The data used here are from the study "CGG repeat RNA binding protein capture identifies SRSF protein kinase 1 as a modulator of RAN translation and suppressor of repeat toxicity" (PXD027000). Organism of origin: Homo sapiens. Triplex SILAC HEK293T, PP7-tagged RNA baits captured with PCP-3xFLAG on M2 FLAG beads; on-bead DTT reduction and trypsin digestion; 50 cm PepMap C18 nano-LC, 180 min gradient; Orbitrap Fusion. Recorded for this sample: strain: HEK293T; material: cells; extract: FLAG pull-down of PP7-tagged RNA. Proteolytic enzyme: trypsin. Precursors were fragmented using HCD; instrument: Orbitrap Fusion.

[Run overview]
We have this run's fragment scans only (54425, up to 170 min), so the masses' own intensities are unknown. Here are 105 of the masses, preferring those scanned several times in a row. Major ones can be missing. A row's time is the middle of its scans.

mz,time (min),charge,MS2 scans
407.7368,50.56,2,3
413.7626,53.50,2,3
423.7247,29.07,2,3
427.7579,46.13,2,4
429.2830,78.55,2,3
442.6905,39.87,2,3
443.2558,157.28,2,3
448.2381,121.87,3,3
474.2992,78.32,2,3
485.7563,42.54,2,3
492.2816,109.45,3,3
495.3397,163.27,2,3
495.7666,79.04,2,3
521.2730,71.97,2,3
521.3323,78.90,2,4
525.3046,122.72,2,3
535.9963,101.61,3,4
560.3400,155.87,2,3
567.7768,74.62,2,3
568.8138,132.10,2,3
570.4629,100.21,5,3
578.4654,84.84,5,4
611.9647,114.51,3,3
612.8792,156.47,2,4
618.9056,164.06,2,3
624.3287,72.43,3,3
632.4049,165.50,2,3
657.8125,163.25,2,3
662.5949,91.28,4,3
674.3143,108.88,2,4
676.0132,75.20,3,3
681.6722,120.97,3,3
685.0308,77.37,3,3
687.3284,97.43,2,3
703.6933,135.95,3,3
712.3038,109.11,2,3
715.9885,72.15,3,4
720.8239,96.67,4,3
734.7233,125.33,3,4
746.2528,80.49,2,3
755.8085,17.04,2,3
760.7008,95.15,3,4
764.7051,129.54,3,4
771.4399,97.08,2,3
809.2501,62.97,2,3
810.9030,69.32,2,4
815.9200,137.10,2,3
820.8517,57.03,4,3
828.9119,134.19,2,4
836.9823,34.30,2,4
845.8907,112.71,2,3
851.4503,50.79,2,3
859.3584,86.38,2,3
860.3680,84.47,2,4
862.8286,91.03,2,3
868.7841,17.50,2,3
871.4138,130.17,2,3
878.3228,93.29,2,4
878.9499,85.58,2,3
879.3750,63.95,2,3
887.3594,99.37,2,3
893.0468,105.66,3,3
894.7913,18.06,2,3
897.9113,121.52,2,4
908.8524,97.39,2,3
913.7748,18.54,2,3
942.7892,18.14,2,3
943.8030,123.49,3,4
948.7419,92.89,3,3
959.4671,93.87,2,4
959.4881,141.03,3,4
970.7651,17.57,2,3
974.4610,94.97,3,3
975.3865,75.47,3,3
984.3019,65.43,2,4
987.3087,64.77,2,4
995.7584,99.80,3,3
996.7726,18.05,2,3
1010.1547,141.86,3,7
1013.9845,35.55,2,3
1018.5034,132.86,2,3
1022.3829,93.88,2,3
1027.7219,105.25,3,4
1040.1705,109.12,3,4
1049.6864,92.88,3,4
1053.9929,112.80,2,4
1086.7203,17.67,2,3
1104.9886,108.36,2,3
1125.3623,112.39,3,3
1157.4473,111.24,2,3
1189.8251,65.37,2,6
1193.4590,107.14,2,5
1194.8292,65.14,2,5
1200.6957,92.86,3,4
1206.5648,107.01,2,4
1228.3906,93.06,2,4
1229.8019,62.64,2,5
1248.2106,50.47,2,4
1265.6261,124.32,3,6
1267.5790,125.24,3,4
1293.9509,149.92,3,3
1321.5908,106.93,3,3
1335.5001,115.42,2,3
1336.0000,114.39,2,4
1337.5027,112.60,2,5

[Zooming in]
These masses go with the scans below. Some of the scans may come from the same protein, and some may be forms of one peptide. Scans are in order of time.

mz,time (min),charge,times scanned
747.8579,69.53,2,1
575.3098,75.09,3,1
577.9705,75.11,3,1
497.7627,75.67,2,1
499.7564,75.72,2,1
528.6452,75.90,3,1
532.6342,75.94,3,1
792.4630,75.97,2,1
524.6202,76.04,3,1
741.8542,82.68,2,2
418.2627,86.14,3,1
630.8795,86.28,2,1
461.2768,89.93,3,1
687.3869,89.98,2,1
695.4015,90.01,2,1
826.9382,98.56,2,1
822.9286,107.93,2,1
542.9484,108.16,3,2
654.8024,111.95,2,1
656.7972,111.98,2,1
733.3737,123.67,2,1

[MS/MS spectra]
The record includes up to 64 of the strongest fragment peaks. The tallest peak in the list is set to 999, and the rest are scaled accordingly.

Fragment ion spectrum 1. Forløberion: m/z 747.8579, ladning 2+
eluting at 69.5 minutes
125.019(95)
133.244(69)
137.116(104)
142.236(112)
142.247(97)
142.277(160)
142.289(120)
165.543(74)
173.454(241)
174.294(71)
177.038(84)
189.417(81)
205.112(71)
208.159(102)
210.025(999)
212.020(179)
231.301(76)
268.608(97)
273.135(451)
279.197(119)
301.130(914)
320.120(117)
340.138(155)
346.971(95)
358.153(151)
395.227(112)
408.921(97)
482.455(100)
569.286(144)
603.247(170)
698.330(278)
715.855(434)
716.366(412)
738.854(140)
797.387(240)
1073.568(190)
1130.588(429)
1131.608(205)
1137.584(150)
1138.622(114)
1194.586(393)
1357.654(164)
Fragment matches:
- y2, 208.159
- y3, 279.197
- y11, 1137.584
- y11++, 569.286
- y12, 1194.586
- y13, 1357.654
- b2, 301.130
- b3, 358.153
- b7, 797.387
- y11-CH4SO, 1073.568
- y12-CH4SO, 1130.588
- b3-H2O, 340.138
- a2, 273.135
- precursor-CH4SO++, 715.855
- precursor-H2O++, 738.854
Best hit: HYGPGWVSM[Oxidation]ANAGK[Label:2H(4)]
Probability: 80%
Other possibilities: n/a
From: Peptidyl-prolyl cis-trans isomerase B (PPIB, P23284), if the peptide is right

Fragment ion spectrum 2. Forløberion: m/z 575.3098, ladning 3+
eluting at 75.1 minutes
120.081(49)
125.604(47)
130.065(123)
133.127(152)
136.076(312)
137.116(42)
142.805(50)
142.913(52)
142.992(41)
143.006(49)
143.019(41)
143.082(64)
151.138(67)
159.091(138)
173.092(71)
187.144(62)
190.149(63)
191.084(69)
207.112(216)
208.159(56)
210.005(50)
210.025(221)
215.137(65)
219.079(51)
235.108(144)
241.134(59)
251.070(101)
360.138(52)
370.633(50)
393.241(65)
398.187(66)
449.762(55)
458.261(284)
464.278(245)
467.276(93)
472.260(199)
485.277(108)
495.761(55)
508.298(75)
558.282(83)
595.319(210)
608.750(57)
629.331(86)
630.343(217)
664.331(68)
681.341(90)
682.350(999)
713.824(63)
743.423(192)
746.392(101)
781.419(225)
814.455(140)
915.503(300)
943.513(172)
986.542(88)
Fragment matches:
- y1, 151.138
- y2, 208.159
- y4, 393.241
- y5, 464.278
- y6, 595.319
- y7, 682.350
- y8, 781.419
- b8, 943.513
- b8++, 472.260
- y1-H2O, 133.127
- y2-H2O, 190.149
- imm. Y, 136.076
- imm. W, 159.091
Best hit: LK[Label:2H(4)]HYGPGWVSMANAGK[Label:2H(4)]
Probability: 90%
Other possibilities: n/a
From: Peptidyl-prolyl cis-trans isomerase B (PPIB, P23284)

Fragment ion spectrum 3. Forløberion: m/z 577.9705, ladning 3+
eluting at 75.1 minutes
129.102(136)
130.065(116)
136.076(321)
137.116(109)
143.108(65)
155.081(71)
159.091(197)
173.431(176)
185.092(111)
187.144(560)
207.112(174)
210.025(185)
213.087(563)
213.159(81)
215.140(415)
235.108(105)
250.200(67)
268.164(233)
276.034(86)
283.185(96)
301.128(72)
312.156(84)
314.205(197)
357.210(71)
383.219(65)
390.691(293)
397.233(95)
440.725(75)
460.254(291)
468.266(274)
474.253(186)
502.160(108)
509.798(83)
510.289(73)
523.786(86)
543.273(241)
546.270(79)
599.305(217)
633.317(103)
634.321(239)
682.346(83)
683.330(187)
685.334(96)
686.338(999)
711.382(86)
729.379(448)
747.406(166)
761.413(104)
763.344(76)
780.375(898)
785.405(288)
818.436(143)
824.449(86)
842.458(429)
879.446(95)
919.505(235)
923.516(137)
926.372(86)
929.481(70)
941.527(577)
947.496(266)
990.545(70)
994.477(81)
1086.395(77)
Fragment matches:
- y3, 283.185
- y5, 468.266
- y6, 599.305
- y7, 686.338
- y8, 785.405
- b2, 250.200
- b7, 761.413
- b8, 947.496
- b8++, 474.253
- b9++, 523.786
- y1-H2O, 137.116
- b8-H2O, 929.481
- a8, 919.505
- imm. Y, 136.076
- imm. W, 159.091
Best hit: LK[Label:13C(6)15N(2)]HYGPGWVSMANAGK[Label:13C(6)15N(2)]
Probability: 99%
Other possibilities: n/a
From: Peptidyl-prolyl cis-trans isomerase B (PPIB, P23284)

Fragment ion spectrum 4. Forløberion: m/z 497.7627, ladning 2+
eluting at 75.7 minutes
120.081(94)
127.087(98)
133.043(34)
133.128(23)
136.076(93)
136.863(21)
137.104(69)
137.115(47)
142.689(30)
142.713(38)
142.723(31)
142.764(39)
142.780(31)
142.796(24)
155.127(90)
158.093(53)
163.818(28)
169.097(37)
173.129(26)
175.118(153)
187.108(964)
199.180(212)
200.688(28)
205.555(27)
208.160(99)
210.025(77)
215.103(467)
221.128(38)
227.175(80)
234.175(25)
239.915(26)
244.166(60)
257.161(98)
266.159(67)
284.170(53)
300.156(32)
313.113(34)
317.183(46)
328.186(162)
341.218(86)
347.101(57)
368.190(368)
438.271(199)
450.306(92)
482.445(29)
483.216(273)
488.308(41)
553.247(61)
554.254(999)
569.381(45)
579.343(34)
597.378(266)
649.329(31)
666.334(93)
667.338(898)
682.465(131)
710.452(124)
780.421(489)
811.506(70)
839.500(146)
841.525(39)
Fragment matches:
- y2, 208.160
- y3, 368.190
- y4, 483.216
- y5, 554.254
- y6, 667.338
- y7, 780.421
- b2, 215.103
- b3, 328.186
- y1-H2O, 133.128
- y6-H2O, 649.329
- a2, 187.108
- int(II-CO), 199.180
- int(II), 227.175
- int(IAD), 300.156
- int(ADC[Carbamidomethyl]), 347.101
- imm. C(cam), 133.043
Best hit: DVIIADC[Carbamidomethyl]GK[Label:2H(4)]
Probability: 99%
Other possibilities: n/a
From: Peptidyl-prolyl cis-trans isomerase B (PPIB, P23284)

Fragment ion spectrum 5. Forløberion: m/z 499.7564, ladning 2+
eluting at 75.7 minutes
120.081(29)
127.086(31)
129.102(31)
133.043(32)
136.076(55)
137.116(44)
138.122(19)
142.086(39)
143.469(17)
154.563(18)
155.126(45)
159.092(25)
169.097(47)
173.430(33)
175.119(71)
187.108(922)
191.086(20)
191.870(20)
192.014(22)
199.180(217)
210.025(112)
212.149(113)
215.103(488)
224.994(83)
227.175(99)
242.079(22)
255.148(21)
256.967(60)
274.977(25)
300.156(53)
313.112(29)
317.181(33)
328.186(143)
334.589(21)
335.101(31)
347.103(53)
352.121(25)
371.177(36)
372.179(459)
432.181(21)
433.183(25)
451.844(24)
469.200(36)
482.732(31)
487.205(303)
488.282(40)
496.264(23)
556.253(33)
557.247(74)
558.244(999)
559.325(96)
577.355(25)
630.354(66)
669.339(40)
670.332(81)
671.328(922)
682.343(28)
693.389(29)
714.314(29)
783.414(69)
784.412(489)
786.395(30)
Against scan 4, the neutral mass is about 3.99 Da heavier. The peaks in common include that scan's b2 and b3. Moved by the same mass: that scan's y2 to 212.149, y3 to 372.179, y4 to 487.205, y5 to 558.244, y6 to 671.328.
Fragment matches:
- y1, 155.126
- y2, 212.149
- y3, 372.179
- y4, 487.205
- y5, 558.244
- y6, 671.328
- y7, 784.412
- b2, 215.103
- b3, 328.186
- y1-H2O, 137.116
- y4-H2O, 469.200
- a2, 187.108
- int(II-CO), 199.180
- int(II), 227.175
- int(IAD), 300.156
- int(ADC[Carbamidomethyl]), 347.103
- imm. C(cam), 133.043
Best hit: DVIIADC[Carbamidomethyl]GK[Label:13C(6)15N(2)]
Probability: 99%
Other possibilities: n/a
From: Peptidyl-prolyl cis-trans isomerase B (PPIB, P23284)

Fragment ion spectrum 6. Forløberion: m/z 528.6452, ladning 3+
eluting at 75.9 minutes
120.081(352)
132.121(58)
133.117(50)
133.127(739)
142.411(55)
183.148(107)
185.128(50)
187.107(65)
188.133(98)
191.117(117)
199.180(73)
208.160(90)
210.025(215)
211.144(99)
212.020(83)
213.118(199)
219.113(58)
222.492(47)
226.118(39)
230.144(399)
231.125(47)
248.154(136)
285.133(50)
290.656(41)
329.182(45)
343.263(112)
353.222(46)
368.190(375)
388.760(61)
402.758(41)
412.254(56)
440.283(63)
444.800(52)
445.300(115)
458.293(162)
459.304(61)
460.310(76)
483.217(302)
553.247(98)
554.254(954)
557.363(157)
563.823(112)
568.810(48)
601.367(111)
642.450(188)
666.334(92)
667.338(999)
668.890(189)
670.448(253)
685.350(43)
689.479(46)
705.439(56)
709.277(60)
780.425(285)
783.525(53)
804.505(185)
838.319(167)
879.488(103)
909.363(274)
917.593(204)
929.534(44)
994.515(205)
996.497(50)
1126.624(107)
Compared with scan 4, this peptide measures about 589.40 Da heavier. Recurring here: scan 4's y2, y3, y4, y5, y6 and y7. Shifted by that mass: scan 4's b2 to 804.505 (b7 here), b3 to 917.593 (b8 here).
Fragment matches:
- y2, 208.160
- y3, 368.190
- y4, 483.217
- y5, 554.254
- y6, 667.338
- y7, 780.425
- y8, 879.488
- y9, 994.515
- y10, 1126.624
- y10++, 563.823
- y12++, 668.890
- b2, 248.154
- b4, 458.293
- b6, 705.439
- b6++, 353.222
- b7, 804.505
- b7++, 402.758
- b8, 917.593
- b8++, 459.304
- y1-H2O, 133.127
- b2-H2O, 230.144
- b2-NH3, 231.125
- b4-H2O, 440.283
- int(PL-CO), 183.148
- int(IA), 185.128
- int(PL), 211.144
- int(K[Label:2H(4)]PL), 343.263
- int(LK[Label:2H(4)]DV), 460.310
- int(PLK[Label:2H(4)]DV), 557.363
- int(PLK[Label:2H(4)]DVI), 670.448
Best hit: DK[Label:2H(4)]PLK[Label:2H(4)]DVIIADC[Carbamidomethyl]GK[Label:2H(4)]
Probability: 99%
Other possibilities: n/a
From: Peptidyl-prolyl cis-trans isomerase B (PPIB, P23284)

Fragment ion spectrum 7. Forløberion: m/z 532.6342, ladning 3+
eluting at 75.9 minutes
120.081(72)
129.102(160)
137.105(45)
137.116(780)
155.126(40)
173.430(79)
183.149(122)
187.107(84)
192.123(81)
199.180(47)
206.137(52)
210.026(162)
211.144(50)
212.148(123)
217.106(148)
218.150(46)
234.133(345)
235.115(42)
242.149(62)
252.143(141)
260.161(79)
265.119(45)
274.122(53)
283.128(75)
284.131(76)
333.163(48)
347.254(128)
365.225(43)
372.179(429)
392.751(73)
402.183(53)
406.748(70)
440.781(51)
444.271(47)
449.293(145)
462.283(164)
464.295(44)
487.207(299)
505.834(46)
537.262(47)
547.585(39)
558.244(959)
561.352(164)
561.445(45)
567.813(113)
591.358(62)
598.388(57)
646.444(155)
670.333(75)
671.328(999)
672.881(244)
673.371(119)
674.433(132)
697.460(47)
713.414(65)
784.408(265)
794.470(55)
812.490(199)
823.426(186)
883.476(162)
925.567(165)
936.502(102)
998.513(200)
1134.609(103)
Compared with scan 5, this peptide measures about 597.38 Da heavier. Recurring here: scan 5's y1, y2, y3, y4, y5, y6 and y7. Moved by the same mass: scan 5's b2 to 812.490 (b7 here), b3 to 925.567 (b8 here).
Fragment matches:
- y1, 155.126
- y2, 212.148
- y3, 372.179
- y4, 487.207
- y5, 558.244
- y6, 671.328
- y7, 784.408
- y8, 883.476
- y9, 998.513
- y10, 1134.609
- y10++, 567.813
- y12++, 672.881
- b2, 252.143
- b4, 462.283
- b5, 598.388
- b6, 713.414
- b7, 812.490
- b7++, 406.748
- b8, 925.567
- y1-H2O, 137.116
- b2-H2O, 234.133
- b2-NH3, 235.115
- b4-H2O, 444.271
- b7-H2O, 794.470
- int(PL-CO), 183.149
- int(PL), 211.144
- int(K[Label:13C(6)15N(2)]PL), 347.254
- int(LK[Label:13C(6)15N(2)]D), 365.225
- int(LK[Label:13C(6)15N(2)]DV), 464.295
- int(PLK[Label:13C(6)15N(2)]DV), 561.352
- int(PLK[Label:13C(6)15N(2)]DVI), 674.433
Best hit: DK[Label:13C(6)15N(2)]PLK[Label:13C(6)15N(2)]DVIIADC[Carbamidomethyl]GK[Label:13C(6)15N(2)]
Probability: 99%
Other possibilities: n/a
From: Peptidyl-prolyl cis-trans isomerase B (PPIB, P23284)

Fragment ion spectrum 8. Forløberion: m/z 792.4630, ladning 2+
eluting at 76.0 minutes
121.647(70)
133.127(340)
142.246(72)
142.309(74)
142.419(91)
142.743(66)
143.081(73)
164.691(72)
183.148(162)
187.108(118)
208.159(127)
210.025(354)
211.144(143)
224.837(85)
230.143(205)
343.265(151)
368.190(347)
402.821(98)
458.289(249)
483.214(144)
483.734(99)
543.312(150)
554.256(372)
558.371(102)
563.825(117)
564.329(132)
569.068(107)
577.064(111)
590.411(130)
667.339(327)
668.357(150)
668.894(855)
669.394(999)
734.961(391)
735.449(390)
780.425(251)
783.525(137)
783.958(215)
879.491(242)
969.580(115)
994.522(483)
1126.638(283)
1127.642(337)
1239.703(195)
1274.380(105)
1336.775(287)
The same neutral mass as scan 6, at another charge and at about the same time. Shared peaks include scan 6's y5, y6, y7, y8, y9, y10, y10++ and y12++.
Fragment matches:
- y2, 208.159
- y3, 368.190
- y4, 483.214
- y5, 554.256
- y6, 667.339
- y7, 780.425
- y8, 879.491
- y9, 994.522
- y10, 1126.638
- y10++, 563.825
- y11, 1239.703
- y12, 1336.775
- y12++, 668.894
- y13++, 734.961
- b4, 458.289
- b5, 590.411
- y1-H2O, 133.127
- b2-H2O, 230.143
- precursor-NH3++, 783.958
- int(PL-CO), 183.148
- int(PL), 211.144
- int(K[Label:2H(4)]PL), 343.265
- y10++ iso1, 564.329
- y12++ iso1, 669.394
- y10 iso1, 1127.642
Best hit: DK[Label:2H(4)]PLK[Label:2H(4)]DVIIADC[Carbamidomethyl]GK[Label:2H(4)]
Probability: 99%
Other possibilities: n/a
From: Peptidyl-prolyl cis-trans isomerase B (PPIB, P23284)

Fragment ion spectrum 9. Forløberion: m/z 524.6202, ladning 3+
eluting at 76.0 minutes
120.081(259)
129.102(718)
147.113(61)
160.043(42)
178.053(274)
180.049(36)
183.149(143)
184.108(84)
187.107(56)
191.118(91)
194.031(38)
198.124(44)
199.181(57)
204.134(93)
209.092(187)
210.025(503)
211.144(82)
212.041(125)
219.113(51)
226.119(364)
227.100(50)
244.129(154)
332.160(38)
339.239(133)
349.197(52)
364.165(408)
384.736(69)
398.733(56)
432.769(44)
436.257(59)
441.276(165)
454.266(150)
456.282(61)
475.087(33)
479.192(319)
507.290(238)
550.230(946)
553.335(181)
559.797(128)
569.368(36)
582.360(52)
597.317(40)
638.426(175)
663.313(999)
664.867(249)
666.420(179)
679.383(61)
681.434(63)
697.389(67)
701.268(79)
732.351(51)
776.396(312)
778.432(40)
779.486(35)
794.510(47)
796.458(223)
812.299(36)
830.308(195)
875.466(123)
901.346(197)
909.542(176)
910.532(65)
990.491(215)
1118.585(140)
Fragment matches:
- y1, 147.113
- y2, 204.134
- y3, 364.165
- y4, 479.192
- y5, 550.230
- y6, 663.313
- y6++, 332.160
- y7, 776.396
- y8, 875.466
- y9, 990.491
- y10, 1118.585
- y10++, 559.797
- y12++, 664.867
- b2, 244.129
- b4, 454.266
- b5, 582.360
- b6, 697.389
- b6++, 349.197
- b7, 796.458
- b7++, 398.733
- b8, 909.542
- y1-H2O, 129.102
- y2-NH3, 187.107
- b2-H2O, 226.119
- b2-NH3, 227.100
- b4-H2O, 436.257
- b6-H2O, 679.383
- int(PL-CO), 183.149
- int(PL), 211.144
- int(KPL), 339.239
- int(LKDV), 456.282
- int(PLKDV), 553.335
- int(PLKDVI), 666.420
Best hit: DKPLKDVIIADC[Carbamidomethyl]GK
Probability: 99%
Other possibilities: n/a
From: Peptidyl-prolyl cis-trans isomerase B (PPIB, P23284)

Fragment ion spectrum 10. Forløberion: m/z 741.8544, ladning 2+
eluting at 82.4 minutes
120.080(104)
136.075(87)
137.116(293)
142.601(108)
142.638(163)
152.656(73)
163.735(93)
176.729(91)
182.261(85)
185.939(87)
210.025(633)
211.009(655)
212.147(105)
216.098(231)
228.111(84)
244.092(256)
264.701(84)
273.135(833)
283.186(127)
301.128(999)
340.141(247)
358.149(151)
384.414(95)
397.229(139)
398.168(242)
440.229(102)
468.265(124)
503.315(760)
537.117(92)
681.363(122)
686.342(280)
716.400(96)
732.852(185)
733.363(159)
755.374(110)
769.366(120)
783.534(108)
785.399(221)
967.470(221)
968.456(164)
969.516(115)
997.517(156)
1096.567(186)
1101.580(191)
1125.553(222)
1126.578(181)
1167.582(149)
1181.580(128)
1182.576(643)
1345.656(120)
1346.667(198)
Compared with scan 3, the neutral mass is about 249.20 Da lighter. The peaks in common include that scan's y3, y5, y7 and y8.
Fragment matches:
- y2, 212.147
- y3, 283.186
- y4, 397.229
- y5, 468.265
- y7, 686.342
- y8, 785.399
- y11, 1125.553
- y12, 1182.576
- y13, 1345.656
- b2, 301.128
- b3, 358.149
- y1-H2O, 137.116
- b3-H2O, 340.141
- a2, 273.135
- precursor-H2O++, 732.852
- int(PGWV), 440.229
- imm. Y, 136.075
Best hit: HYGPGWVSMANAGK[Label:13C(6)15N(2)]
Probability: 99%
Other possibilities: n/a
From: Peptidyl-prolyl cis-trans isomerase B (PPIB, P23284)

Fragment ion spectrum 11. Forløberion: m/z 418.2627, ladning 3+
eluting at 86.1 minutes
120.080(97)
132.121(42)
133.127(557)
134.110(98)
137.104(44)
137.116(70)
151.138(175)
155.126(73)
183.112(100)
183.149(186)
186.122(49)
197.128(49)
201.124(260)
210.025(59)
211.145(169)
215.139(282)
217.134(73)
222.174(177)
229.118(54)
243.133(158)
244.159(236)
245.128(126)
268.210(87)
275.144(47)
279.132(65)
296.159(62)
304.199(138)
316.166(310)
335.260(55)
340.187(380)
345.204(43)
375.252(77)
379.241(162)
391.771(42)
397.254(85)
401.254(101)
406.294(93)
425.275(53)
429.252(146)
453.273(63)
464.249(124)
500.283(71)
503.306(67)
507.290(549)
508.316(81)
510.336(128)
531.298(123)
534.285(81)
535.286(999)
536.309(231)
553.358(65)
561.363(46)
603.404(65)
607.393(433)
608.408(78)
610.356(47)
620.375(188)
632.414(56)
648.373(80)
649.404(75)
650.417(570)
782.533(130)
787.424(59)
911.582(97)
Fragment matches:
- y1, 151.138
- y2, 222.174
- y3, 335.260
- y4, 406.294
- y5, 553.358
- y6, 650.417
- y7, 782.533
- y7++, 391.771
- y8, 911.582
- b2, 243.133
- y1-H2O, 133.127
- y1-NH3, 134.110
- a2, 215.139
- int(PFA), 316.166
- int(PFAIA), 500.283
- imm. F, 120.080
Best hit: IEVEK[Label:2H(4)]PFAIAK[Label:2H(4)]
Probability: 99%
Other possibilities: n/a
From: Peptidyl-prolyl cis-trans isomerase B (PPIB, P23284)

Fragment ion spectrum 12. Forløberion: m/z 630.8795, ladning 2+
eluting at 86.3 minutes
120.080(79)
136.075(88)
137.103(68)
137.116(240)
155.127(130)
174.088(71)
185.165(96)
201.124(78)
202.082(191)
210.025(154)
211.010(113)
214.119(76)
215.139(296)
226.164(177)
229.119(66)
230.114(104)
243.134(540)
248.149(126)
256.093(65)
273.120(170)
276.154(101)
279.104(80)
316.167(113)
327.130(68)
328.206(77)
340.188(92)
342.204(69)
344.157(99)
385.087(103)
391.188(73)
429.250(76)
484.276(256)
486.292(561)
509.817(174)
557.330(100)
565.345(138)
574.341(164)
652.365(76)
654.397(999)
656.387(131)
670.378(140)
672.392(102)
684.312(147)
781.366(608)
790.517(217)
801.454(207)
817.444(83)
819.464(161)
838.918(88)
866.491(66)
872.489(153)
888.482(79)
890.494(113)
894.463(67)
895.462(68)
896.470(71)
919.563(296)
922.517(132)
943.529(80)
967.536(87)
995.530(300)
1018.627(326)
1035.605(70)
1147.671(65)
Compared with scan 11, this peptide measures about 7.98 Da heavier. The peaks in common include that scan's b2. Shifted by that mass: scan 11's y7 to 790.517, y8 to 919.563.
Fragment matches:
- y1, 155.127
- y2, 226.164
- y7, 790.517
- y8, 919.563
- y9, 1018.627
- y9++, 509.817
- y10, 1147.671
- y10++, 574.341
- b2, 243.134
- b3, 342.204
- b8, 922.517
- b9, 1035.605
- y1-H2O, 137.116
- a2, 215.139
- int(PFA), 316.167
- int(PFAI), 429.250
- imm. F, 120.080
Best hit: IEVEK[Label:13C(6)15N(2)]PFAIAK[Label:13C(6)15N(2)]
Probability: 99%
Other possibilities: n/a
From: Peptidyl-prolyl cis-trans isomerase B (PPIB, P23284)

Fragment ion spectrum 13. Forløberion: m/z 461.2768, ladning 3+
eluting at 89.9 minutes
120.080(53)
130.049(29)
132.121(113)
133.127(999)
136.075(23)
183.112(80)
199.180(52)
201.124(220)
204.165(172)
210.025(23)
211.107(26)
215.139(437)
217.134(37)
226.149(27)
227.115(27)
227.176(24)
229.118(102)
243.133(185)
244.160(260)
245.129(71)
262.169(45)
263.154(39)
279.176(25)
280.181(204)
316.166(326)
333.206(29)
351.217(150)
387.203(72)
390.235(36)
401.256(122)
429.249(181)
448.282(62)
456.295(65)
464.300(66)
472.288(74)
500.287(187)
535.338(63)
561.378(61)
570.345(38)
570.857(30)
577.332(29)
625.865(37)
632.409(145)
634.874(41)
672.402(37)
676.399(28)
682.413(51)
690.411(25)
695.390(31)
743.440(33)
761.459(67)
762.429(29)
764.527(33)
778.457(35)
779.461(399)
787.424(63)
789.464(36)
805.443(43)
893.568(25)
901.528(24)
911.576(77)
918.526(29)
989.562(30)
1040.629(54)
Against scan 11, this peptide measures about 129.04 Da heavier. Shared peaks include that scan's b2. Shifted by that mass: that scan's y1 to 280.181 (y2 here), y2 to 351.217 (y3 here), y3 to 464.300 (y4 here), y4 to 535.338 (y5 here), y5 to 682.413 (y6 here).
Fragment matches:
- y2, 280.181
- y3, 351.217
- y4, 464.300
- y5, 535.338
- y6, 682.413
- y7, 779.461
- y7++, 390.235
- y8, 911.576
- y8++, 456.295
- y9, 1040.629
- y10++, 570.345
- y11++, 634.874
- b2, 243.133
- b8, 918.526
- y1-H2O, 130.049
- y2-H2O, 262.169
- y2-NH3, 263.154
- y3-H2O, 333.206
- y7-H2O, 761.459
- y7-NH3, 762.429
- y8-H2O, 893.568
- y11-H2O++, 625.865
- a2, 215.139
- int(PFA), 316.166
- int(PFAI), 429.249
- int(PFAIA), 500.287
- int(PFAIAK[Label:2H(4)]), 632.409
- imm. F, 120.080
Best hit: IEVEK[Label:2H(4)]PFAIAK[Label:2H(4)]E
Probability: 99%
Other possibilities: n/a
From: Peptidyl-prolyl cis-trans isomerase B (PPIB, P23284)

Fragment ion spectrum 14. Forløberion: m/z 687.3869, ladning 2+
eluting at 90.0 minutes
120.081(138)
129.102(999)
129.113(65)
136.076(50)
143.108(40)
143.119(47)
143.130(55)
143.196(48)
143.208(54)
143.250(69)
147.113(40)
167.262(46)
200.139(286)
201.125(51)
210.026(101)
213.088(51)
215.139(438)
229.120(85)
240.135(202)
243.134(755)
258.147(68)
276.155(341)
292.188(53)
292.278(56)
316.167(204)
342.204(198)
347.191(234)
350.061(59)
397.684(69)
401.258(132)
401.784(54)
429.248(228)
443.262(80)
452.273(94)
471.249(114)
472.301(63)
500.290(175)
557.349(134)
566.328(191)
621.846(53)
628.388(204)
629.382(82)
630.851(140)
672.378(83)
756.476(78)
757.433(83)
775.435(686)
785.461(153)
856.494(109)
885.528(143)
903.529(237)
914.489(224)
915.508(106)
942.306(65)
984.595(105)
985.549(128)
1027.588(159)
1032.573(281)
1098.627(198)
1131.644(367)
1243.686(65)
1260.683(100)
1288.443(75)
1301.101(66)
Relative to scan 13, the neutral mass is about 8.05 Da lighter. The peaks in common include scan 13's b2. Shifted by that mass, divided by the ion's charge: scan 13's y8 to 903.529, y8++ to 452.273, y9 to 1032.573, y10++ to 566.328, y11++ to 630.851.
Fragment matches:
- y2, 276.155
- y3, 347.191
- y7, 775.435
- y8, 903.529
- y8++, 452.273
- y9, 1032.573
- y10, 1131.644
- y10++, 566.328
- y11, 1260.683
- y11++, 630.851
- b2, 243.134
- b3, 342.204
- b4, 471.249
- b8, 914.489
- b9, 1027.588
- b10, 1098.627
- y2-H2O, 258.147
- y7-H2O, 757.433
- y8-H2O, 885.528
- y8-H2O++, 443.262
- y11-H2O++, 621.846
- a2, 215.139
- int(AK), 200.139
- int(EV-CO), 201.125
- int(EV), 229.120
- int(PFA), 316.167
- int(PFAI), 429.248
- int(PFAIA), 500.290
- imm. F, 120.081
Best hit: IEVEKPFAIAKE
Probability: 99%
Other possibilities: n/a
From: Peptidyl-prolyl cis-trans isomerase B (PPIB, P23284)

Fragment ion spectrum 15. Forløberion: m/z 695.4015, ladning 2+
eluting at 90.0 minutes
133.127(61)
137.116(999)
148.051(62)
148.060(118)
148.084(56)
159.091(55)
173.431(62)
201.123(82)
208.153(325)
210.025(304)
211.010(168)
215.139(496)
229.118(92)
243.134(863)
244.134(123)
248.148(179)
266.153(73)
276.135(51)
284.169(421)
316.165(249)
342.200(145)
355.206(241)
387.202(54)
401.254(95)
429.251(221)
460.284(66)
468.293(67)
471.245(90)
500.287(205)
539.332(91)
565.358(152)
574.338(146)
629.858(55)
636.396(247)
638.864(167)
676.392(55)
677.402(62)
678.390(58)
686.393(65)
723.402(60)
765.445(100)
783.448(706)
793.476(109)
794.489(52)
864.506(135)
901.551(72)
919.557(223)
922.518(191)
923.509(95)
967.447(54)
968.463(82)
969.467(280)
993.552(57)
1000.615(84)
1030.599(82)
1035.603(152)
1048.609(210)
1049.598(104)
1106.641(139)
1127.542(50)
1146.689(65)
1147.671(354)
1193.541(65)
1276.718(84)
Relative to scan 14, the neutral mass is about 16.03 Da heavier. Shared peaks include that scan's b2, b3 and b4. Moved by the same mass, divided by the ion's charge: scan 14's y8 to 919.557, y8++ to 460.284, y9 to 1048.609, y10 to 1147.671, y10++ to 574.338.
Fragment matches:
- y1, 148.060
- y2, 284.169
- y3, 355.206
- y4, 468.293
- y5, 539.332
- y6, 686.393
- y7, 783.448
- y8, 919.557
- y8++, 460.284
- y9, 1048.609
- y10, 1147.671
- y10++, 574.338
- y11, 1276.718
- y11++, 638.864
- b2, 243.134
- b3, 342.200
- b4, 471.245
- b8, 922.518
- b9, 1035.603
- b10, 1106.641
- y7-H2O, 765.445
- y8-H2O, 901.551
- y9-H2O, 1030.599
- y11-H2O++, 629.858
- a2, 215.139
- int(EV-CO), 201.123
- int(AK[Label:13C(6)15N(2)]), 208.153
- int(EV), 229.118
- int(PFA), 316.165
- int(PFAI), 429.251
- int(PFAIA), 500.287
- int(PFAIAK[Label:13C(6)15N(2)]), 636.396
Best hit: IEVEK[Label:13C(6)15N(2)]PFAIAK[Label:13C(6)15N(2)]E
Probability: 99%
Other possibilities: n/a
From: Peptidyl-prolyl cis-trans isomerase B (PPIB, P23284)

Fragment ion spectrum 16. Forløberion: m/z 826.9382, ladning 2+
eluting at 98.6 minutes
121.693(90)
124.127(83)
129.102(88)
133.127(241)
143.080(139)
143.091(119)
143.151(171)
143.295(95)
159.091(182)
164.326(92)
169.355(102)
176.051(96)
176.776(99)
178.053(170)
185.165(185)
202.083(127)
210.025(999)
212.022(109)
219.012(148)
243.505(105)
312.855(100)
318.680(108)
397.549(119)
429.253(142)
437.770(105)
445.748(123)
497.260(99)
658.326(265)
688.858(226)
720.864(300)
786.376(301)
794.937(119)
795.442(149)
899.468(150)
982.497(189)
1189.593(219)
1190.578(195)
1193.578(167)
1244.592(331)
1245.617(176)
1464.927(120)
Fragment matches:
- y3, 429.253
- y6, 658.326
- y7, 786.376
- y8, 899.468
- y10, 1193.578
- y12++, 720.864
- a2, 185.165
- precursor-CH4SO++, 794.937
- precursor-CH4SO++ iso1, 795.442
Best hit: VIK[Label:2H(4)]DFM[Oxidation]IQGGDFTR[Label:13C(6)]
Probability: 90%
Other possibilities: n/a
From: Peptidyl-prolyl cis-trans isomerase B (PPIB, P23284)

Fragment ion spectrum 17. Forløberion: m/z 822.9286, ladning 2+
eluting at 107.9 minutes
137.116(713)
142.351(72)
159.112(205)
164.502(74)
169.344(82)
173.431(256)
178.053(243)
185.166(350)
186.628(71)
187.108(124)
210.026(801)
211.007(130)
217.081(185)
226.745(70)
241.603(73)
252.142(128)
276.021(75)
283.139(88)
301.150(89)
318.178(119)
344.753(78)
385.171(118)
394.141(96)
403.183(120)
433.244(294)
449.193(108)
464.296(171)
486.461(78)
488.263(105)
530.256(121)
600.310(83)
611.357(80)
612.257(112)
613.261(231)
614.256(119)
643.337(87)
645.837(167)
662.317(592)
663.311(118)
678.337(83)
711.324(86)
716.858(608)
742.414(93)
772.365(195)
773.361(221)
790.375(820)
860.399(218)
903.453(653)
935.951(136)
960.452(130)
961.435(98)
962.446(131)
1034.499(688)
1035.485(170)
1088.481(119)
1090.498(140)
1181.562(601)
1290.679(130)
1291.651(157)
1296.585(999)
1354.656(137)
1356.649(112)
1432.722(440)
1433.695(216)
Fragment matches:
- y3, 433.244
- y6, 662.317
- y7, 790.375
- y8, 903.453
- y9, 1034.499
- y10, 1181.562
- y11, 1296.585
- y12, 1432.722
- y12++, 716.858
- b4, 464.296
- b5, 611.357
- b6, 742.414
- y4-H2O, 530.256
- y7-H2O, 772.365
- a2, 185.166
- int(K[Label:13C(6)15N(2)]D), 252.142
- int(DFM), 394.141
Best hit: VIK[Label:13C(6)15N(2)]DFMIQGGDFTR[Label:13C(6)15N(4)]
Probability: 99%
Other possibilities: n/a
From: Peptidyl-prolyl cis-trans isomerase B (PPIB, P23284)

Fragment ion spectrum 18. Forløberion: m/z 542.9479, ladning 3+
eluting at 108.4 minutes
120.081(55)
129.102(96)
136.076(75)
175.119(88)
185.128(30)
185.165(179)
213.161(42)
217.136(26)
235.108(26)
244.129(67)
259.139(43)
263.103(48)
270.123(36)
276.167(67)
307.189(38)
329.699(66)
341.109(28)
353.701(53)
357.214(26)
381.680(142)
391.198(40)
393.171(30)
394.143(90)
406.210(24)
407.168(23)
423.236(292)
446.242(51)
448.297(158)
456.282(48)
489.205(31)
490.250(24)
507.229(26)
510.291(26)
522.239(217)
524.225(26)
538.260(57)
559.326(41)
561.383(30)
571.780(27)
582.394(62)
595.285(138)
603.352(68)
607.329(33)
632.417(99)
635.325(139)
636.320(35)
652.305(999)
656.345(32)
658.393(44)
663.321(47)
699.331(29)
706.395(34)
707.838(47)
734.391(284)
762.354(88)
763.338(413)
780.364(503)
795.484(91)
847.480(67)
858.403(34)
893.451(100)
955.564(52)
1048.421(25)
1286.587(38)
Fragment matches:
- y1, 175.119
- y2, 276.167
- y3, 423.236
- y4, 538.260
- y5, 595.285
- y6, 652.305
- y7, 780.364
- y8, 893.451
- y11, 1286.587
- y12++, 707.838
- b2, 213.161
- b4, 456.282
- b5, 603.352
- b6, 734.391
- b7, 847.480
- y2-NH3, 259.139
- y3-NH3, 406.210
- y7-H2O, 762.354
- y7-NH3, 763.338
- y7-H2O++, 381.680
- y12-NH3++, 699.331
- a2, 185.165
- a6, 706.395
- int(DF-CO), 235.108
- int(KD), 244.129
- int(DF), 263.103
- int(IKD), 357.214
- int(KDF), 391.198
- int(DFM), 394.143
- int(DFMI), 507.229
- int(KDFM), 522.239
- imm. F, 120.081
Best hit: VIKDFMIQGGDFTR
Probability: 99%
Other possibilities: n/a
From: Peptidyl-prolyl cis-trans isomerase B (PPIB, P23284)

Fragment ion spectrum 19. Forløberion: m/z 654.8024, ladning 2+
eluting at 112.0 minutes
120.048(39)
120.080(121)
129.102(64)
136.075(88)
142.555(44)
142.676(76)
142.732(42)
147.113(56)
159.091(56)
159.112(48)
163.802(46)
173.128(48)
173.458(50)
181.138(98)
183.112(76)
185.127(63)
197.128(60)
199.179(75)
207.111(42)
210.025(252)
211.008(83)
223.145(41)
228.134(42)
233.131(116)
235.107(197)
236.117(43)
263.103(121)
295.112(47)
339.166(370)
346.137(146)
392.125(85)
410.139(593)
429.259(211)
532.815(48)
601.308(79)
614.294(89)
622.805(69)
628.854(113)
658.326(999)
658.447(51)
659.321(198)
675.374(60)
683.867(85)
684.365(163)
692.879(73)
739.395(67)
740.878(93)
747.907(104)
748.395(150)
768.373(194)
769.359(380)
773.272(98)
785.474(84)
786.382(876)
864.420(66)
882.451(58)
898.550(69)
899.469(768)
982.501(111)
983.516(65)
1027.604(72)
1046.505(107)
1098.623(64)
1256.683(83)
Against scan 16, the neutral mass is about 344.27 Da lighter. Shared peaks include scan 16's y3, y6, y7 and y8.
Fragment matches:
- y1, 181.138
- y3, 429.259
- y5, 601.308
- y6, 658.326
- y7, 786.382
- y8, 899.469
- y9, 1046.505
- b2, 263.103
- b3, 410.139
- y7-H2O, 768.373
- y7-NH3, 769.359
- y8-NH3, 882.451
- y9-CH4SO, 982.501
- b3-CH4SO, 346.137
- b3-H2O, 392.125
- a2, 235.107
- precursor-CH4SO++, 622.805
- int(FM[Oxidation]), 295.112
- imm. F, 120.080
Best hit: DFM[Oxidation]IQGGDFTR[Label:13C(6)]
Probability: 99%
Other possibilities: n/a
From: Peptidyl-prolyl cis-trans isomerase B (PPIB, P23284)

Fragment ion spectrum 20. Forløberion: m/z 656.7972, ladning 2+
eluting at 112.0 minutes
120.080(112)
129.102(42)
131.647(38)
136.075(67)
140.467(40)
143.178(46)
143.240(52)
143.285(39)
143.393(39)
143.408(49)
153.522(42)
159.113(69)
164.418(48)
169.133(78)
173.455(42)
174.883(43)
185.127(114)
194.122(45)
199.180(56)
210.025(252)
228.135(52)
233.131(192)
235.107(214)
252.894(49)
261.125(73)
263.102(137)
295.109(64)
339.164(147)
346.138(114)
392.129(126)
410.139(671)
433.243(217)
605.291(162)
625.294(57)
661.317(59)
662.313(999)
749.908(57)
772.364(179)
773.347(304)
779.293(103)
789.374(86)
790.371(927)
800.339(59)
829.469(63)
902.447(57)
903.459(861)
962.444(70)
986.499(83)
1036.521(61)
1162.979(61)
Relative to scan 19, this peptide measures about 3.99 Da heavier. The peaks in common include scan 19's b2 and b3. Shifted by that mass: that scan's y1 to 185.127, y3 to 433.243, y5 to 605.291, y6 to 662.313, y7 to 790.371.
Fragment matches:
- y1, 185.127
- y3, 433.243
- y5, 605.291
- y6, 662.313
- y7, 790.371
- y8, 903.459
- b2, 263.102
- b3, 410.139
- y7-H2O, 772.364
- y7-NH3, 773.347
- y9-CH4SO, 986.499
- b3-CH4SO, 346.138
- b3-H2O, 392.129
- a2, 235.107
- int(M[Oxidation]I-CO), 233.131
- int(M[Oxidation]I), 261.125
- int(FM[Oxidation]), 295.109
- imm. F, 120.080
Best hit: DFM[Oxidation]IQGGDFTR[Label:13C(6)15N(4)]
Probability: 99%
Other possibilities: n/a
From: Peptidyl-prolyl cis-trans isomerase B (PPIB, P23284)

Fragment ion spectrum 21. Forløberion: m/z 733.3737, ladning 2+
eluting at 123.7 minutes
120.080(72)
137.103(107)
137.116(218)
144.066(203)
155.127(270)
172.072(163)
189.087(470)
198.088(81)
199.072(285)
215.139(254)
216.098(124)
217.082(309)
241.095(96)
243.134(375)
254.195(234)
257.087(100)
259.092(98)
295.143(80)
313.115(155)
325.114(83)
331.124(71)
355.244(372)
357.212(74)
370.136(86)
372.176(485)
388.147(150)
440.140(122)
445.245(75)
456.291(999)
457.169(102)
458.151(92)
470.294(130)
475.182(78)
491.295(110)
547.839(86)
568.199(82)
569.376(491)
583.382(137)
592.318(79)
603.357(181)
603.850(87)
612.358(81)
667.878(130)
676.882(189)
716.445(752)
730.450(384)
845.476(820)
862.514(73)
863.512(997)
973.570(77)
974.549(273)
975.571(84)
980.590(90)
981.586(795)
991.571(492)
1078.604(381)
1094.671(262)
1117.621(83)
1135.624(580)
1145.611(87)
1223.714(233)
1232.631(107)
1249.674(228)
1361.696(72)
Fragment matches:
- y1, 155.127
- y2, 254.195
- y3, 355.244
- y4, 456.291
- y5, 569.376
- y6, 716.445
- y7, 863.512
- y8, 991.571
- y9, 1078.604
- y10, 1135.624
- y11, 1249.674
- b2, 217.082
- b3, 331.124
- b4, 388.147
- b5, 475.182
- y1-H2O, 137.116
- y8-NH3, 974.549
- y10-H2O, 1117.621
- y11-NH3, 1232.631
- b2-H2O, 199.072
- b3-H2O, 313.115
- b4-H2O, 370.136
- b5-H2O, 457.169
- b5-NH3, 458.151
- a2, 189.087
- int(NG), 172.072
- int(TN-H2O), 198.088
- int(IT), 215.139
- int(TN), 216.098
- int(FF), 295.143
- imm. F, 120.080
Best hit: DTNGSQFFITTVK[Label:13C(6)15N(2)]
Probability: 99%
Other possibilities: n/a
From: Peptidyl-prolyl cis-trans isomerase B (PPIB, P23284)

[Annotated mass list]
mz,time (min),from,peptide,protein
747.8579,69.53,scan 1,HYGPGWVSM[Oxidation]ANAGK[Label:2H(4)] (uncertain),"PPIB, if the peptide is right"
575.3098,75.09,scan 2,LK[Label:2H(4)]HYGPGWVSMANAGK[Label:2H(4)],PPIB
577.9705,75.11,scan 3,LK[Label:13C(6)15N(2)]HYGPGWVSMANAGK[Label:13C(6)15N(2)],PPIB
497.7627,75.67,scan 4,DVIIADC[Carbamidomethyl]GK[Label:2H(4)],PPIB
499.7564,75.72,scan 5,DVIIADC[Carbamidomethyl]GK[Label:13C(6)15N(2)],PPIB
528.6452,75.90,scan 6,DK[Label:2H(4)]PLK[Label:2H(4)]DVIIADC[Carbamidomethyl]GK[Label:2H(4)],PPIB
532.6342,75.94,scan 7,DK[Label:13C(6)15N(2)]PLK[Label:13C(6)15N(2)]DVIIADC[Carbamidomethyl]GK[Label:13C(6)15N(2)],PPIB
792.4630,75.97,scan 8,DK[Label:2H(4)]PLK[Label:2H(4)]DVIIADC[Carbamidomethyl]GK[Label:2H(4)],PPIB
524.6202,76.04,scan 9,DKPLKDVIIADC[Carbamidomethyl]GK,PPIB
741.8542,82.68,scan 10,HYGPGWVSMANAGK[Label:13C(6)15N(2)],PPIB
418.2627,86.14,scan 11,IEVEK[Label:2H(4)]PFAIAK[Label:2H(4)],PPIB
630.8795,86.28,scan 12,IEVEK[Label:13C(6)15N(2)]PFAIAK[Label:13C(6)15N(2)],PPIB
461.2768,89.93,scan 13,IEVEK[Label:2H(4)]PFAIAK[Label:2H(4)]E,PPIB
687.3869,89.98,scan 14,IEVEKPFAIAKE,PPIB
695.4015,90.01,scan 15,IEVEK[Label:13C(6)15N(2)]PFAIAK[Label:13C(6)15N(2)]E,PPIB
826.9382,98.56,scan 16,VIK[Label:2H(4)]DFM[Oxidation]IQGGDFTR[Label:13C(6)],PPIB
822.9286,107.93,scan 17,VIK[Label:13C(6)15N(2)]DFMIQGGDFTR[Label:13C(6)15N(4)],PPIB
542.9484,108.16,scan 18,VIKDFMIQGGDFTR,PPIB
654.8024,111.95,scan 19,DFM[Oxidation]IQGGDFTR[Label:13C(6)],PPIB
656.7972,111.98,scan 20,DFM[Oxidation]IQGGDFTR[Label:13C(6)15N(4)],PPIB
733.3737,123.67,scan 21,DTNGSQFFITTVK[Label:13C(6)15N(2)],PPIB

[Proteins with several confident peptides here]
- Scans 2, 3, 4, 5, 6, 7, 8, 9, 10, 11, 12, 13, 14, 15, 16, 17, 18, 19, 20 and 21: 9 peptides of Peptidyl-prolyl cis-trans isomerase B (PPIB, P23284). These scans cover residues 96-109, 130-158 and 191-216 of its 216 residues. Scan 1 may belong here too.